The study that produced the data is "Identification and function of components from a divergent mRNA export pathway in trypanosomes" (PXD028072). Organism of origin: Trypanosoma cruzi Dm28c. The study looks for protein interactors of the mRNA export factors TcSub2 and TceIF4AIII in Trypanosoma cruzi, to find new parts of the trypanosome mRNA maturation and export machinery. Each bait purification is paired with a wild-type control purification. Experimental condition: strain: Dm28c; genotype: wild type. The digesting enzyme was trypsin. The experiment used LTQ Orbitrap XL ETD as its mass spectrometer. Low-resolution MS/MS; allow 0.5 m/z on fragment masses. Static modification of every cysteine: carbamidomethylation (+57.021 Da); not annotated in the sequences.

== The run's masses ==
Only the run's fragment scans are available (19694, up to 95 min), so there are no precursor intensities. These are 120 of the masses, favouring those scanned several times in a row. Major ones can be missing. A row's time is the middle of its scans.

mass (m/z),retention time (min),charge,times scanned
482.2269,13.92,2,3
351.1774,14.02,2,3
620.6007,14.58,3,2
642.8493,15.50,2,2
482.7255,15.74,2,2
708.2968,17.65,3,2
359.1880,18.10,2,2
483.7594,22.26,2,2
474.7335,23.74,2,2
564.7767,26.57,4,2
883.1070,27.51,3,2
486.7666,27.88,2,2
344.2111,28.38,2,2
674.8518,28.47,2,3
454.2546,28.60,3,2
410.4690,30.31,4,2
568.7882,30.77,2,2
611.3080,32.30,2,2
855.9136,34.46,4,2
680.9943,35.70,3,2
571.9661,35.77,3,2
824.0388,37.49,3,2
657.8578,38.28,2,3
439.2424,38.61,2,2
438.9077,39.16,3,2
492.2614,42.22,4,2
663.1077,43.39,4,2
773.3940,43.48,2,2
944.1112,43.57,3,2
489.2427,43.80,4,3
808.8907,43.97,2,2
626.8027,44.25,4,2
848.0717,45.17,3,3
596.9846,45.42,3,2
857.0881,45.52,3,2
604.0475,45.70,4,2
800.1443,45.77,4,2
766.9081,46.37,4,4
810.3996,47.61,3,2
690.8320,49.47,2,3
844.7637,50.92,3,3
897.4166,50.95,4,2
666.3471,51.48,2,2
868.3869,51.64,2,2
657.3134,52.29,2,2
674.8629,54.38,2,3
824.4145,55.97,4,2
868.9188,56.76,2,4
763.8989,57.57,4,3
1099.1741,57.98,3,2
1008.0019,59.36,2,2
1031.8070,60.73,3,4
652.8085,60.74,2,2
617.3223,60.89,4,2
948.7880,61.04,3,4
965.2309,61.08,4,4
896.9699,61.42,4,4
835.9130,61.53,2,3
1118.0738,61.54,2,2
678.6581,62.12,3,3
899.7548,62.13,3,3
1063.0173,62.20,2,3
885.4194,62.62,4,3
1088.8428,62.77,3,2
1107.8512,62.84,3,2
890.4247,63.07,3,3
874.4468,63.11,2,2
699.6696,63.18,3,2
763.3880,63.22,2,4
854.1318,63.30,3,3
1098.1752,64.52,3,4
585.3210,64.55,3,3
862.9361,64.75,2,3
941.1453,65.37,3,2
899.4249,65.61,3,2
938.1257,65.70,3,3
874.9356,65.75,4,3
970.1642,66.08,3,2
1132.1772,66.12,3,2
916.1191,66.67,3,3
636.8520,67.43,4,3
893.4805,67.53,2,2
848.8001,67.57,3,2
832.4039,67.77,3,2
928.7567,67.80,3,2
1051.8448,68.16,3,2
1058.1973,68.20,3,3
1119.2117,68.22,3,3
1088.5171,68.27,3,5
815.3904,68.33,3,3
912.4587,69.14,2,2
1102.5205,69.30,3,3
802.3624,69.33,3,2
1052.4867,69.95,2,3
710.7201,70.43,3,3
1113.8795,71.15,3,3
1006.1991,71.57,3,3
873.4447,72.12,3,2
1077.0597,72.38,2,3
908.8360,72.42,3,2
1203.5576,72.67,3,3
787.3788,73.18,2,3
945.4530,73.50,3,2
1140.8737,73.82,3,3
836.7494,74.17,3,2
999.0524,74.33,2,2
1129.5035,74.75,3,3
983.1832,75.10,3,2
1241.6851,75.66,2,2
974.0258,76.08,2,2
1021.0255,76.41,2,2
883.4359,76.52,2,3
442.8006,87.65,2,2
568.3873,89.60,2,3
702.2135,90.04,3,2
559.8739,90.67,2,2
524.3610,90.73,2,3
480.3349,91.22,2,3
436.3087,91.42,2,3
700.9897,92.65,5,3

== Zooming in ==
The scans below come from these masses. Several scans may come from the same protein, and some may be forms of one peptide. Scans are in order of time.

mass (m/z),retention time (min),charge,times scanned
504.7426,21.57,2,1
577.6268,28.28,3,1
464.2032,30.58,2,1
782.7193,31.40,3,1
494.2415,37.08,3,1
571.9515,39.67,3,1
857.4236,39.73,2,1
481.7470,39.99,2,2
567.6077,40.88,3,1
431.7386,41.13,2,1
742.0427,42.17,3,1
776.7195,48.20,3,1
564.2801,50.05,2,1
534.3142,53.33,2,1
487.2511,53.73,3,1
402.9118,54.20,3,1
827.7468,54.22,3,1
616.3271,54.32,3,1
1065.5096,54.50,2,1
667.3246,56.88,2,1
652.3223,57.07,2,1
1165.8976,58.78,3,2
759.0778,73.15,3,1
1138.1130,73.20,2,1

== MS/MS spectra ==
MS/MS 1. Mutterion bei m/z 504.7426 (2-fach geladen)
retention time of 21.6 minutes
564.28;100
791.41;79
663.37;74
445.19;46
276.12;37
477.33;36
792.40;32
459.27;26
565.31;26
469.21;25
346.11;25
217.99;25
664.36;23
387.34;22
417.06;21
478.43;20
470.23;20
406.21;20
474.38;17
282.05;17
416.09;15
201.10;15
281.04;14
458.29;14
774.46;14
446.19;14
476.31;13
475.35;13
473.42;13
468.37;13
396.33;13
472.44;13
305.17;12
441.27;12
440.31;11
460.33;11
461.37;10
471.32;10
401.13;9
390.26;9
Putative peptide: GCQVSATSAK
How sure: 99%
Other possibilities: none found
Protein: Flagellar attachment zone protein 1 conserved domain-containing protein (C4B63_49g71, A0A2V2V4Z1)
Peak assignments:
201.10  y2-NH3
217.99  b2 or y2
305.17  y3
346.11  b3
396.33  y8^2
406.21  y4
445.19  b4
446.19  b4 iso1
459.27  y5-H2O
460.33  y5-H2O iso1
476.31  y9^2
477.33  y5
564.28  y6
565.31  y6 iso1
663.37  y7
664.36  y7 iso1
791.41  y8
792.40  y8 iso1

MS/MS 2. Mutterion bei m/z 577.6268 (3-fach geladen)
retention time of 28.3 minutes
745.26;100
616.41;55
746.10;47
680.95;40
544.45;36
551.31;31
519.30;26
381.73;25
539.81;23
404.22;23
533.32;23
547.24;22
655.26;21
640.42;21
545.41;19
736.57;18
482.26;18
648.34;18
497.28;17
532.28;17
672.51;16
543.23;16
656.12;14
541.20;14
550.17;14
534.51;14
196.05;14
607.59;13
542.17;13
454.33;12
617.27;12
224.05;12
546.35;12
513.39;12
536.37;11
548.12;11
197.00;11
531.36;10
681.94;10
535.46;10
Putative peptide: QLEELRAENEDKTR
How sure: 99%
Other possibilities: none found
Protein: Flagellar attachment zone protein 1 conserved domain-containing protein (C4B63_49g71, A0A2V2V4Z1)
Peak assignments:
224.05  b2-H2O
404.22  y3
519.30  y4
616.41  y10^2
648.34  y5
680.95  y11^2
745.26  y12^2

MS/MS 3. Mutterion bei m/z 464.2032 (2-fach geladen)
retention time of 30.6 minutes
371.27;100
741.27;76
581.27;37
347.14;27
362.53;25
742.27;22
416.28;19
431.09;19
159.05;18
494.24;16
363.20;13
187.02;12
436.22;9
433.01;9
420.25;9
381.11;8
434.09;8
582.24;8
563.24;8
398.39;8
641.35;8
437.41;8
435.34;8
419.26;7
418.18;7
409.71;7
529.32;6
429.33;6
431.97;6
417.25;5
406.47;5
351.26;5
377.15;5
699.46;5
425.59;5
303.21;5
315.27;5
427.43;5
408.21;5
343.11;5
Putative peptide: SVCSFGDR
How sure: 99%
Other possibilities: none found
Protein: Flagellar attachment zone protein 1 conserved domain-containing protein (C4B63_49g71, A0A2V2V4Z1)
Peak assignments:
159.05  a2
187.02  b2
347.14  b3 or y3
371.27  y6^2
494.24  y4
563.24  b5-H2O or y5-H2O
581.27  y5
582.24  y5 iso1
741.27  y6
742.27  y6 iso1

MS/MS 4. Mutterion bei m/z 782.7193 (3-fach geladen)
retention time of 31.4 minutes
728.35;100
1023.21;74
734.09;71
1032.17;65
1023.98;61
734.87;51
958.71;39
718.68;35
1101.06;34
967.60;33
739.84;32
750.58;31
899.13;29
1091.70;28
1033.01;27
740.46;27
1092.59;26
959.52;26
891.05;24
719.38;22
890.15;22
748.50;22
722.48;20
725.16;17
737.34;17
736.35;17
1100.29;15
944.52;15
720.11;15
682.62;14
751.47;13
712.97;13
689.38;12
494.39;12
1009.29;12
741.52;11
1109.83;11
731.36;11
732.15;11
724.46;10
Putative peptide: QLEELRAENEELRGEHEHK
How sure: 80%
Other possibilities: none found
Protein: Flagellar attachment zone protein 1 conserved domain-containing protein (C4B63_49g71, A0A2V2V4Z1), if the peptide is right
Peak assignments:
689.38  y11^2
728.35  b12^2
736.35  y6
890.15  b15-H2O^2
899.13  b15^2
958.71  b16-H2O^2
967.60  b16^2
1023.21  b17-H2O^2
1032.17  b17^2
1091.70  b18-H2O^2
1109.83  y18^2

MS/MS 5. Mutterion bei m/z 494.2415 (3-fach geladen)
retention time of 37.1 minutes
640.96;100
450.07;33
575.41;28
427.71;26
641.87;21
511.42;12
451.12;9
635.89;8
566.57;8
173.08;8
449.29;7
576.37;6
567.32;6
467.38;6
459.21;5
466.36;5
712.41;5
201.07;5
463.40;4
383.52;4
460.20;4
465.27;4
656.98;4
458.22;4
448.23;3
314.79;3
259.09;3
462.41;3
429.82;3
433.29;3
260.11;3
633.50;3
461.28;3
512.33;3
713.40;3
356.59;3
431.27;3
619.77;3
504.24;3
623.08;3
Putative peptide: SLMQYDDEPVKR
How sure: 80%
Other possibilities: none found
Protein: Acetyl-coenzyme A synthetase (TCDM_08350, V5ASG2), if the peptide is right
Peak assignments:
173.08  a2
201.07  b2
429.82  y7^2
511.42  y8^2
575.41  y9^2
640.96  y10^2

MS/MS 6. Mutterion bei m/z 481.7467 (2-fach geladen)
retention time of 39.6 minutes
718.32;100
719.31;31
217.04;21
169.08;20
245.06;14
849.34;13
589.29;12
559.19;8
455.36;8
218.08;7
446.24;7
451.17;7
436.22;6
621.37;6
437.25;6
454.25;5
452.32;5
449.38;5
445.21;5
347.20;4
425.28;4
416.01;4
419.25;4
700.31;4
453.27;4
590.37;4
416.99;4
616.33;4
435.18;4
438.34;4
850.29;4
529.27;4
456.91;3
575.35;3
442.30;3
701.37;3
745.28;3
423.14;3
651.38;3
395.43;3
Putative peptide: LMEELEAK
How sure: 99%
Other possibilities: none found
Protein: Flagellar attachment zone protein 1 conserved domain-containing protein (C4B63_49g71, A0A2V2V4Z1)
Peak assignments:
217.04  a2
218.08  y2
245.06  b2
347.20  y3
425.28  y7^2
442.30  y4-H2O
589.29  y5
590.37  y5 iso1
616.33  b5
700.31  y6-H2O
718.32  y6
719.31  y6 iso1
745.28  b6
849.34  y7
850.29  y7 iso1

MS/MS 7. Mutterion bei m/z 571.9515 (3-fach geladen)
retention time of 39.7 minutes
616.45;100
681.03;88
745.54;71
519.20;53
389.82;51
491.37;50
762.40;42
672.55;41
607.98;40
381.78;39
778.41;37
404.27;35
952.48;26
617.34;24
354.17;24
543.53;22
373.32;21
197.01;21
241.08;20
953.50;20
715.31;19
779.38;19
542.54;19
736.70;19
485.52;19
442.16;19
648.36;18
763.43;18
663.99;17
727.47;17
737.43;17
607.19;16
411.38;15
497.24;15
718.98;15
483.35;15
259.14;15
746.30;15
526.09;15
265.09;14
Compared with scan 2, this peptide measures about 17.03 Da lighter. Shared peaks include scan 2's y3, y4, y5, y10^2, y11^2 and y12^2.
Putative peptide: [Gln->pyro-Glu]-QLEELRAENEDKTR
How sure: 99%
Other possibilities: none found
Protein: Flagellar attachment zone protein 1 conserved domain-containing protein (C4B63_49g71, A0A2V2V4Z1)
Peak assignments:
259.14  y2-NH3
354.17  b3
381.78  y6^2
404.27  y3
411.38  y10^3
483.35  b4
519.20  y4
616.45  y10^2
648.36  y5
681.03  y11^2
745.54  y12^2
762.40  y6
763.43  y6 iso1
952.48  b8
953.50  b8 iso1

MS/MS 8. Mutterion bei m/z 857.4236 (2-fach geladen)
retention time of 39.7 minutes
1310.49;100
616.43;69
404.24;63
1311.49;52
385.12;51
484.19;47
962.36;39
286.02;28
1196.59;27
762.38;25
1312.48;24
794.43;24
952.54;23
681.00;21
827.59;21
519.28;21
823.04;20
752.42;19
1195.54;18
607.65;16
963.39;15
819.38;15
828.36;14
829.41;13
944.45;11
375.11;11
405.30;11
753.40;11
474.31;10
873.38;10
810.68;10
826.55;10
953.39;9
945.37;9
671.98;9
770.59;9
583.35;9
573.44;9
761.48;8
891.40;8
The same neutral mass as scan 7, in a different charge state and at about the same time. The peaks in common include that scan's b8, y3, y4, y6, y10^2 and y11^2.
Putative peptide: [Gln->pyro-Glu]-QLEELRAENEDKTR
How sure: 99%
Other possibilities: none found
Protein: Flagellar attachment zone protein 1 conserved domain-containing protein (C4B63_49g71, A0A2V2V4Z1)
Peak assignments:
404.24  y3
405.30  y3 iso1
519.28  y4
616.43  y10^2
671.98  y11-H2O^2
681.00  y11^2
752.42  b6
753.40  b6 iso1
762.38  y6
770.59  b13^2
873.38  y7-H2O
891.40  y7
944.45  y8-H2O
952.54  b8
953.39  b8 iso1
962.36  y8
963.39  y8 iso1
1195.54  b10
1310.49  b11
1311.49  b11 iso1

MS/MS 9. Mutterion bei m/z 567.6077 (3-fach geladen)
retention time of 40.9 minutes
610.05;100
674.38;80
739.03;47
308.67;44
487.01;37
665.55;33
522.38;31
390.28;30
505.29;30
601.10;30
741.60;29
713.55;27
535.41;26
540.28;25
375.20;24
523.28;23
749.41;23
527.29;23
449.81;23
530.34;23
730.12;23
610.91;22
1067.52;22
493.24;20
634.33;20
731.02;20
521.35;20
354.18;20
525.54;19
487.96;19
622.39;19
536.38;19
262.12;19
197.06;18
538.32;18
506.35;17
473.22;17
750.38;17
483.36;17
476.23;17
Putative peptide: [Gln->pyro-Glu]-QLEELRAEDEDKSR
How sure: 99%
Other possibilities: none found
Protein: Flagellar attachment zone protein 1 conserved domain-containing protein (C4B63_49g71, A0A2V2V4Z1)
Peak assignments:
197.06  a2
262.12  y2
354.18  b3
375.20  y6^2
390.28  y3
483.36  b4
493.24  y12^3
505.29  y4
610.05  y10^2
634.33  y5
665.55  y11-H2O^2
674.38  y11^2
739.03  y12^2
749.41  y6
1067.52  b9

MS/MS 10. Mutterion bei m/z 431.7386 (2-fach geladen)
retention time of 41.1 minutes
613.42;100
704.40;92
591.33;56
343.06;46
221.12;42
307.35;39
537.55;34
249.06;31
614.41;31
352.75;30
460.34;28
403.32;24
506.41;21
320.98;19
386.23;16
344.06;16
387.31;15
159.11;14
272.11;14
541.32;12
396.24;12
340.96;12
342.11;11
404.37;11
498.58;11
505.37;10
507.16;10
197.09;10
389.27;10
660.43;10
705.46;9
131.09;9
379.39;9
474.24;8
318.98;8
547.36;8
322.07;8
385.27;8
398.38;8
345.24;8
Putative peptide: SALMALEK
How sure: 98%
Other possibilities: none found
Protein: Flagellar attachment zone protein 1 conserved domain-containing protein (C4B63_49g71, A0A2V2V4Z1)
Peak assignments:
131.09  a2
159.11  b2
272.11  b3
352.75  y6^2
385.27  b4-H2O
389.27  y3
403.32  b4
460.34  y4
474.24  b5
591.33  y5
704.40  y6
705.46  y6 iso1

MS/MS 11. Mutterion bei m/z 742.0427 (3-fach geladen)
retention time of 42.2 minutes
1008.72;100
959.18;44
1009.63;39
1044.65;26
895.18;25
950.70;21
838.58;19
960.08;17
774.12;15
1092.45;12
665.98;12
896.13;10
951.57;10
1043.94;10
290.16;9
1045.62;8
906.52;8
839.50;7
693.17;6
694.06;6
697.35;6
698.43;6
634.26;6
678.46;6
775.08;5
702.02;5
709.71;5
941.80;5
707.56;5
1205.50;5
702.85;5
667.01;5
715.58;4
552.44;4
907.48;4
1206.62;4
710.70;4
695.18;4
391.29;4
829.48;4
Putative peptide: HAVQLESENIALREEMAQR
How sure: 99%
Other possibilities: none found
Protein: Flagellar attachment zone protein 1 conserved domain-containing protein (C4B63_49g71, A0A2V2V4Z1)
Peak assignments:
290.16  b3-H2O
634.26  y5
665.98  y11^2
678.46  b6
774.12  y13^2
829.48  y14-H2O^2
838.58  y14^2
895.18  y15^2
959.18  y16^2
1008.72  y17^2
1043.94  y18^2

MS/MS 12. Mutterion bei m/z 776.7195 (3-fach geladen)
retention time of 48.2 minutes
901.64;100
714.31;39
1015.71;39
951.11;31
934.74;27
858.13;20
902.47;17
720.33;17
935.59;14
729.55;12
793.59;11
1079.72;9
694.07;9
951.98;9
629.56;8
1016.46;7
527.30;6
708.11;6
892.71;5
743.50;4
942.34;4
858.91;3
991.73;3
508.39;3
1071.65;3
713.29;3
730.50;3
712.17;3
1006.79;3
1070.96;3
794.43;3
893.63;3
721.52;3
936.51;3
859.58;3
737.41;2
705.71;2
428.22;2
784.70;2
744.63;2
Putative peptide: GLQEVSEQAEELRAENEQLR
How sure: 99%
Other possibilities: none found
Protein: Flagellar attachment zone protein 1 conserved domain-containing protein (C4B63_49g71, A0A2V2V4Z1)
Peak assignments:
428.22  b4
508.39  y8^2
629.56  y10^2
694.07  y11^2
714.31  y18-H2O^3
729.55  y12^2
743.50  b7
744.63  b7 iso1
793.59  y13^2
858.13  y14^2
859.58  y7
901.64  y15^2
951.11  y16^2
1015.71  y8 or y17^2
1071.65  b10
1079.72  y18^2

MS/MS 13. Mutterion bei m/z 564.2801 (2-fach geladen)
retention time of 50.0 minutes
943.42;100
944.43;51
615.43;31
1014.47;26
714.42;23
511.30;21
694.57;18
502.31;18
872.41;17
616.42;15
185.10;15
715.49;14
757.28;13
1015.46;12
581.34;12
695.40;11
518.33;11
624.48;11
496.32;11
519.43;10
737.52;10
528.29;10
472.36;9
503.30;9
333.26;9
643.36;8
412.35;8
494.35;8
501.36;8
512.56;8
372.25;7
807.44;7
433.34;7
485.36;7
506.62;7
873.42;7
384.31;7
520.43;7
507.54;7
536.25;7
Putative peptide: IAADNFYWK
How sure: 99%
Other possibilities: none found
Protein: Acetyl-coenzyme A synthetase (TCDM_08350, V5ASG2)
Peak assignments:
185.10  b2
333.26  y2
472.36  y7^2
485.36  b5
496.32  y3
643.36  y4
757.28  y5
872.41  y6
873.42  y6 iso1
943.42  y7
944.43  y7 iso1
1014.47  y8
1015.46  y8 iso1

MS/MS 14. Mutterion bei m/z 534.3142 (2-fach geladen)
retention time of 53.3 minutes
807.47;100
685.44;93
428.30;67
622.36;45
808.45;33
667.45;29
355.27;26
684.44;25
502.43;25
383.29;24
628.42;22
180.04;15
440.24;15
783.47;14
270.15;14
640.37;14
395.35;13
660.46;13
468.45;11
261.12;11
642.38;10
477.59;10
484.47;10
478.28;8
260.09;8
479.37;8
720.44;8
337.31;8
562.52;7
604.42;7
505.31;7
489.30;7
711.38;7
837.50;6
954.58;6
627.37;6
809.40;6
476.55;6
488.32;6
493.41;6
Putative peptide: none found

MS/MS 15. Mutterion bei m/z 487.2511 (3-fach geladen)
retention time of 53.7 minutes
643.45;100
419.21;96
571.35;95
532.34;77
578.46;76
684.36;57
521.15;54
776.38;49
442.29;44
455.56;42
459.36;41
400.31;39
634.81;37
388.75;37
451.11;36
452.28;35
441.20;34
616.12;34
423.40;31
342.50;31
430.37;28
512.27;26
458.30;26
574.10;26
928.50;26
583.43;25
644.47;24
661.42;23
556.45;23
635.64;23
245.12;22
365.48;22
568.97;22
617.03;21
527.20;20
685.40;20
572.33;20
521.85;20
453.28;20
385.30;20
Putative peptide: RVSDLLDELDER
How sure: 99%
Other possibilities: none found
Protein: Flagellar attachment zone protein 1 conserved domain-containing protein (C4B63_49g71, A0A2V2V4Z1)
Peak assignments:
388.75  y6^2
400.31  b7^2
419.21  y3
441.20  b4-NH3
458.30  b4
512.27  b9-H2O^2
521.15  b9^2
532.34  y4
571.35  b5
572.33  b5 iso1
643.45  b11^2
661.42  y5
684.36  b6
685.40  b6 iso1
776.38  y6
928.50  b8

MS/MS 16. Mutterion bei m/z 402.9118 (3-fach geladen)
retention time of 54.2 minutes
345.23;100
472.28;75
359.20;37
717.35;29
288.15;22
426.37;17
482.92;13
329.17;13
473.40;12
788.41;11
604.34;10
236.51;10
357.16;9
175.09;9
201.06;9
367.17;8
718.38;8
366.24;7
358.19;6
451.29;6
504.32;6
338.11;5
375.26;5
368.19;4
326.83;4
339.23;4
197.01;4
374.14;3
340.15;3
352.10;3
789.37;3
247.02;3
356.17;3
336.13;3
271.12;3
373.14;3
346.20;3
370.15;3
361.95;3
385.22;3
Putative peptide: ELLHEIALLR
How sure: 99%
Other possibilities: none found
Protein: Flagellar attachment zone protein 1 conserved domain-containing protein (C4B63_49g71, A0A2V2V4Z1)
Peak assignments:
175.09  y1
201.06  y3^2
236.51  y4^2
271.12  y2-NH3
288.15  y2
338.11  b3-H2O
356.17  b3
359.20  b6-H2O^2
426.37  y7^2
472.28  y4
473.40  y4 iso1
482.92  y8^2
604.34  b5-H2O
717.35  b6-H2O
718.38  b6-H2O iso1
788.41  b7-H2O
789.37  b7-H2O iso1

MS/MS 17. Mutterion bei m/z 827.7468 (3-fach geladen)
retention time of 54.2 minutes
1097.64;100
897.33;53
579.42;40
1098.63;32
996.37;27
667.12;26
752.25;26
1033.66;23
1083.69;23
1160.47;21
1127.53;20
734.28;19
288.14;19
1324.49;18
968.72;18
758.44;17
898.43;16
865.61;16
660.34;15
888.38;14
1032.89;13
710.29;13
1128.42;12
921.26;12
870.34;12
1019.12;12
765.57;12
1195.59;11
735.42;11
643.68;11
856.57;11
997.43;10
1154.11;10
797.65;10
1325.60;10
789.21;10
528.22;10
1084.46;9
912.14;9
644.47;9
Putative peptide: [Gln->pyro-Glu]-QLEELRAENEELRVENEELR
How sure: 99%
Other possibilities: none found
Protein: Flagellar attachment zone protein 1 conserved domain-containing protein (C4B63_49g71, A0A2V2V4Z1)
Peak assignments:
288.14  y2
528.22  y4-H2O
579.42  y9^2
643.68  y10^2
660.34  y5
667.12  y16^3
710.29  y17^3 or b12-H2O^2
734.28  b6-H2O
735.42  b6-H2O iso1
752.25  b6
765.57  y12^2
789.21  y6
797.65  b13^2
856.57  y14-H2O^2
865.61  y14^2
870.34  y7-H2O
888.38  y7
968.72  b16^2
1032.89  b17^2
1097.64  b18^2
1154.11  b19^2
1195.59  b10
1324.49  b11
1325.60  b11 iso1

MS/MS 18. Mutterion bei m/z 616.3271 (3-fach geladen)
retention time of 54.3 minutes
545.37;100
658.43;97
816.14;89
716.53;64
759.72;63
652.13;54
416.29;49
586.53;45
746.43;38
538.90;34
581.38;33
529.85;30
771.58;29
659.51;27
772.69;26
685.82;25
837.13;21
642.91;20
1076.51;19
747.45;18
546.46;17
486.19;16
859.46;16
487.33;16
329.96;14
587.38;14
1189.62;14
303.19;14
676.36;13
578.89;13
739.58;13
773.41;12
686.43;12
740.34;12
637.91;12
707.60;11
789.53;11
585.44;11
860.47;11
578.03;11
Putative peptide: SELFNREEALLELQR
How sure: 99%
Other possibilities: none found
Protein: Flagellar attachment zone protein 1 conserved domain-containing protein (C4B63_49g71, A0A2V2V4Z1)
Peak assignments:
303.19  y2
329.96  y5^2
416.29  y3
486.19  y8^2
529.85  b9-H2O^2
538.90  b9^2
545.37  y4
546.46  y4 iso1
586.53  b10-H2O^2
642.91  b11-H2O^2
652.13  b11^2
658.43  y5
659.51  y5 iso1
685.82  y11^2
707.60  b12-H2O^2
716.53  b12^2
759.72  y12^2
771.58  y6
816.14  y13^2
837.13  b14^2
859.46  b7-NH3
860.47  b7-NH3 iso1
1076.51  b9
1189.62  b10

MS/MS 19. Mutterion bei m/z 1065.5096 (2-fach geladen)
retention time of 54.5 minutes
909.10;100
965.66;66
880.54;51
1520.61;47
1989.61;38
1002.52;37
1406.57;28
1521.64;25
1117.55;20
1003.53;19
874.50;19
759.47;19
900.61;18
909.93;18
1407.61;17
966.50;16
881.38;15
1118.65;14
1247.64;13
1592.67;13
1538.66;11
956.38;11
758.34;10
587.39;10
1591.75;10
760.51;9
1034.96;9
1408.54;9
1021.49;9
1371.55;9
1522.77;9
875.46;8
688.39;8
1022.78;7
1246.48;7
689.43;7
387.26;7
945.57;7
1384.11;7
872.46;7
Putative peptide: SLLGPAANCEDGADATAEVLR
How sure: 99%
Other possibilities: none found
Protein: Flagellar attachment zone protein 1 conserved domain-containing protein (C4B63_49g71, A0A2V2V4Z1)
Peak assignments:
387.26  y3
587.39  y5
688.39  y6
759.47  y7
760.51  y7 iso1
874.50  y8
875.46  y8 iso1
880.54  y17^2
909.10  y18^2
945.57  y9
956.38  y19-H2O^2
965.66  y19^2
1002.52  y10
1003.53  y10 iso1
1117.55  y11
1118.65  y11 iso1
1246.48  y12
1371.55  b14
1406.57  y13
1407.61  y13 iso1
1520.61  y14
1521.64  y14 iso1
1591.75  y15

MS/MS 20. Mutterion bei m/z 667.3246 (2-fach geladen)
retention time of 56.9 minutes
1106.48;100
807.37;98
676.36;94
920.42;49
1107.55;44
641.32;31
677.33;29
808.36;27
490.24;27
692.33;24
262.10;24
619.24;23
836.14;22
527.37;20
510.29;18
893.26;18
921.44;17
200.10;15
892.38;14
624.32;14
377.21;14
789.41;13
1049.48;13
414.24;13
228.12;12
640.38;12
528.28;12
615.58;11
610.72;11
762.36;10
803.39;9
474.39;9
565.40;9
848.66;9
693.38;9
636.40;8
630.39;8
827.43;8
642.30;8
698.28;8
Putative peptide: NIGELMGELDSR
How sure: 99%
Other possibilities: none found
Protein: Flagellar attachment zone protein 1 conserved domain-containing protein (C4B63_49g71, A0A2V2V4Z1)
Peak assignments:
200.10  a2
228.12  b2
262.10  y2
377.21  y3
414.24  b4
490.24  y4
510.29  b5-NH3
527.37  b5
619.24  y5
640.38  b6-H2O
641.32  b6-NH3
642.30  b6-NH3 iso1
676.36  y6
677.33  y6 iso1
698.28  b7-NH3
789.41  y7-H2O
807.37  y7
808.36  y7 iso1
827.43  b8-NH3
920.42  y8
921.44  y8 iso1
1049.48  y9
1106.48  y10
1107.55  y10 iso1

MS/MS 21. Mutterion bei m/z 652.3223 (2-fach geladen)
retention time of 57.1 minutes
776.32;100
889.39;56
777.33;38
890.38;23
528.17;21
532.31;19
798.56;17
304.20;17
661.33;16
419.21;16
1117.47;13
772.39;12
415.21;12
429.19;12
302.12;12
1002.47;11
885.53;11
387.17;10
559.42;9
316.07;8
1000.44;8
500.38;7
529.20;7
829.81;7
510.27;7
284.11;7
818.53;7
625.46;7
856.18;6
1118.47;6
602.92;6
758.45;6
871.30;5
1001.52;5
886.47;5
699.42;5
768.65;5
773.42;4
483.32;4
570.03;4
Against scan 15, the neutral mass is about 156.10 Da lighter. Shared peaks include that scan's y3, y4, y5 and y6. Moved by the same mass: scan 15's b4 to 302.12 (b3 here), b5 to 415.21 (b4 here), b6 to 528.17 (b5 here), b8 to 772.39 (b7 here).
Putative peptide: VSDLLDELDER
How sure: 99%
Other possibilities: none found
Protein: Flagellar attachment zone protein 1 conserved domain-containing protein (C4B63_49g71, A0A2V2V4Z1)
Peak assignments:
284.11  b3-H2O
302.12  b3
304.20  y2
387.17  a4
415.21  b4
419.21  y3
500.38  a5
510.27  b5-H2O
528.17  b5
529.20  b5 iso1
532.31  y4
559.42  y9^2
602.92  y10^2
661.33  y5
758.45  y6-H2O
772.39  b7
773.42  b7 iso1
776.32  y6
777.33  y6 iso1
885.53  b8
886.47  b8 iso1
889.39  y7
890.38  y7 iso1
1000.44  b9
1001.52  b9 iso1
1002.47  y8
1117.47  y9
1118.47  y9 iso1

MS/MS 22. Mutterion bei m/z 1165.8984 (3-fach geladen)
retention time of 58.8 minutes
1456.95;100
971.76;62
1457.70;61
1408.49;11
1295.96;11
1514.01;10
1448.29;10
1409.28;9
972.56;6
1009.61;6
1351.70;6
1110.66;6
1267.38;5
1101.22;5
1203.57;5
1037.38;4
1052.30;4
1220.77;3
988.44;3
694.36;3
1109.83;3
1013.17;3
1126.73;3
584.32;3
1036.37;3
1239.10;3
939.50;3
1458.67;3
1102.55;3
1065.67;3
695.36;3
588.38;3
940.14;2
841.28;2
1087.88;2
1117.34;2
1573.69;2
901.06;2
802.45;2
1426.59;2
Putative peptide: GLDGGALPPQGGAADFPAAEMQANTAVADVDKDAVR
How sure: 90%
Other possibilities: none found
Protein: Flagellar attachment zone protein 1 conserved domain-containing protein (C4B63_49g71, A0A2V2V4Z1)
Peak assignments:
584.32  b7
588.38  y5
802.45  y7
971.76  y29^3
988.44  y9
1036.37  y20^2
1101.22  y21-H2O^2
1267.38  y25^2
1295.96  y26^2
1408.49  y28^2
1456.95  y29^2

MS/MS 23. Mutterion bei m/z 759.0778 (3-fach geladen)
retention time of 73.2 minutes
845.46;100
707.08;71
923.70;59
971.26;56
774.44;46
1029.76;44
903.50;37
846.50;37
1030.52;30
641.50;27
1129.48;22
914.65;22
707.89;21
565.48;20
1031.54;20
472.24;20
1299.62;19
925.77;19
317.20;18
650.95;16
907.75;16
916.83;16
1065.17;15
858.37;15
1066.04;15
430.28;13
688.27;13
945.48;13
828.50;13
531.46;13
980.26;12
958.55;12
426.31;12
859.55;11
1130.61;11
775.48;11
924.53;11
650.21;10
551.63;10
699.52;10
Putative peptide: IAAGIFDGLGDVSTLADQTIVAK
How sure: 99%
Other possibilities: none found
Protein: Acetyl-coenzyme A synthetase (TCDM_08350, V5ASG2)
Peak assignments:
317.20  y3
426.31  b5
430.28  y4
531.46  y5
565.48  b12^2
688.27  b7
707.08  b15-H2O^2
774.44  y7
775.48  y7 iso1
828.50  y8-NH3
845.46  y8
846.50  y8 iso1
858.37  b9
914.65  b19-H2O^2
923.70  b19^2
925.77  y18^2
958.55  y9
971.26  b20-H2O^2
980.26  b20^2
1029.76  b21^2
1065.17  b22^2
1129.48  b12
1130.61  b12 iso1
1299.62  b14-H2O

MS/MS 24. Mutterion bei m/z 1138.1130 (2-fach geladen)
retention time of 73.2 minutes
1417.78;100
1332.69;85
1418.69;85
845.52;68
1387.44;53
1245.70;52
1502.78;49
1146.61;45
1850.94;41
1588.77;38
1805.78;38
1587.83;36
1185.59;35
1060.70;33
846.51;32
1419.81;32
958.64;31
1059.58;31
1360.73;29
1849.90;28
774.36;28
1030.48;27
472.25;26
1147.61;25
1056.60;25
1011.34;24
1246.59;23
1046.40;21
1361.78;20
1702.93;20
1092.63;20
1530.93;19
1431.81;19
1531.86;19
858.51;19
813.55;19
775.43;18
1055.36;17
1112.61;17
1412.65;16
The same neutral mass as scan 23, at another charge and at about the same time. Shared peaks include scan 23's b9, y7, y8 and y9.
Putative peptide: IAAGIFDGLGDVSTLADQTIVAK
How sure: 99%
Other possibilities: none found
Protein: Acetyl-coenzyme A synthetase (TCDM_08350, V5ASG2)
Peak assignments:
774.36  y7
845.52  y8
846.51  y8 iso1
858.51  b9
958.64  y9
1030.48  b11
1046.40  y21^2
1059.58  y10
1146.61  y11
1147.61  y11 iso1
1245.70  y12
1246.59  y12 iso1
1360.73  y13
1361.78  y13 iso1
1412.65  b15-H2O
1417.78  y14
1418.69  y14 iso1
1530.93  y15
1531.86  y15 iso1
1587.83  y16
1702.93  y17
1849.90  y18

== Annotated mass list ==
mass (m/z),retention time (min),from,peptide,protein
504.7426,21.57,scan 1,GCQVSATSAK,Flagellar attachment zone protein 1 conserved domain-containing protein (A0A2V2V4Z1)
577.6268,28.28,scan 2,QLEELRAENEDKTR,Flagellar attachment zone protein 1 conserved domain-containing protein (A0A2V2V4Z1)
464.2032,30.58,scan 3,SVCSFGDR,Flagellar attachment zone protein 1 conserved domain-containing protein (A0A2V2V4Z1)
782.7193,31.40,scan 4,QLEELRAENEELRGEHEHK (uncertain),"Flagellar attachment zone protein 1 conserved domain-containing protein (A0A2V2V4Z1), if the peptide is right"
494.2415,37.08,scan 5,SLMQYDDEPVKR (uncertain),"Acetyl-coenzyme A synthetase (V5ASG2), if the peptide is right"
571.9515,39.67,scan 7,[Gln->pyro-Glu]-QLEELRAENEDKTR,Flagellar attachment zone protein 1 conserved domain-containing protein (A0A2V2V4Z1)
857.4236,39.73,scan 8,[Gln->pyro-Glu]-QLEELRAENEDKTR,Flagellar attachment zone protein 1 conserved domain-containing protein (A0A2V2V4Z1)
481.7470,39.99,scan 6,LMEELEAK,Flagellar attachment zone protein 1 conserved domain-containing protein (A0A2V2V4Z1)
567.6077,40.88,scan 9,[Gln->pyro-Glu]-QLEELRAEDEDKSR,Flagellar attachment zone protein 1 conserved domain-containing protein (A0A2V2V4Z1)
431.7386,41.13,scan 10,SALMALEK,Flagellar attachment zone protein 1 conserved domain-containing protein (A0A2V2V4Z1)
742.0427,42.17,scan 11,HAVQLESENIALREEMAQR,Flagellar attachment zone protein 1 conserved domain-containing protein (A0A2V2V4Z1)
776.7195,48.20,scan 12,GLQEVSEQAEELRAENEQLR,Flagellar attachment zone protein 1 conserved domain-containing protein (A0A2V2V4Z1)
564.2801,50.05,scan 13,IAADNFYWK,Acetyl-coenzyme A synthetase (V5ASG2)
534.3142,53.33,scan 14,not assigned,-
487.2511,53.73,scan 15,RVSDLLDELDER,Flagellar attachment zone protein 1 conserved domain-containing protein (A0A2V2V4Z1)
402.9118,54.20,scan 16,ELLHEIALLR,Flagellar attachment zone protein 1 conserved domain-containing protein (A0A2V2V4Z1)
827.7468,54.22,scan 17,[Gln->pyro-Glu]-QLEELRAENEELRVENEELR,Flagellar attachment zone protein 1 conserved domain-containing protein (A0A2V2V4Z1)
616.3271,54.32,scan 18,SELFNREEALLELQR,Flagellar attachment zone protein 1 conserved domain-containing protein (A0A2V2V4Z1)
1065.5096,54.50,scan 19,SLLGPAANCEDGADATAEVLR,Flagellar attachment zone protein 1 conserved domain-containing protein (A0A2V2V4Z1)
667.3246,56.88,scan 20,NIGELMGELDSR,Flagellar attachment zone protein 1 conserved domain-containing protein (A0A2V2V4Z1)
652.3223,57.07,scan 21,VSDLLDELDER,Flagellar attachment zone protein 1 conserved domain-containing protein (A0A2V2V4Z1)
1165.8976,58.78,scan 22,GLDGGALPPQGGAADFPAAEMQANTAVADVDKDAVR,Flagellar attachment zone protein 1 conserved domain-containing protein (A0A2V2V4Z1)
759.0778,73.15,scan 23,IAAGIFDGLGDVSTLADQTIVAK,Acetyl-coenzyme A synthetase (V5ASG2)
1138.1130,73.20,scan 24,IAAGIFDGLGDVSTLADQTIVAK,Acetyl-coenzyme A synthetase (V5ASG2)

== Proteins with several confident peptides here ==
- Scans 1, 2, 3, 6, 7, 8, 9, 10, 11, 12, 15, 16, 17, 18, 19, 20, 21 and 22: 16 peptides of Flagellar attachment zone protein 1 conserved domain-containing protein (C4B63_49g71, A0A2V2V4Z1). These scans cover residues 1972-1985, 2203-2216, 2721-2740, 3190-3209, 3602-3609, 3701-3721, 3771-3782, 3812-3826, 3877-3895, 3913-3920, 3947-3954, 3979-4014, 4051-4062 and 4065-4084 of its 4098 residues. Scan 4 may belong here too.
- Scans 13, 23 and 24: 2 peptides of Acetyl-coenzyme A synthetase (TCDM_08350, V5ASG2). These scans cover residues 55-63 and 645-667 of its 677 residues. Scan 5 may belong here too.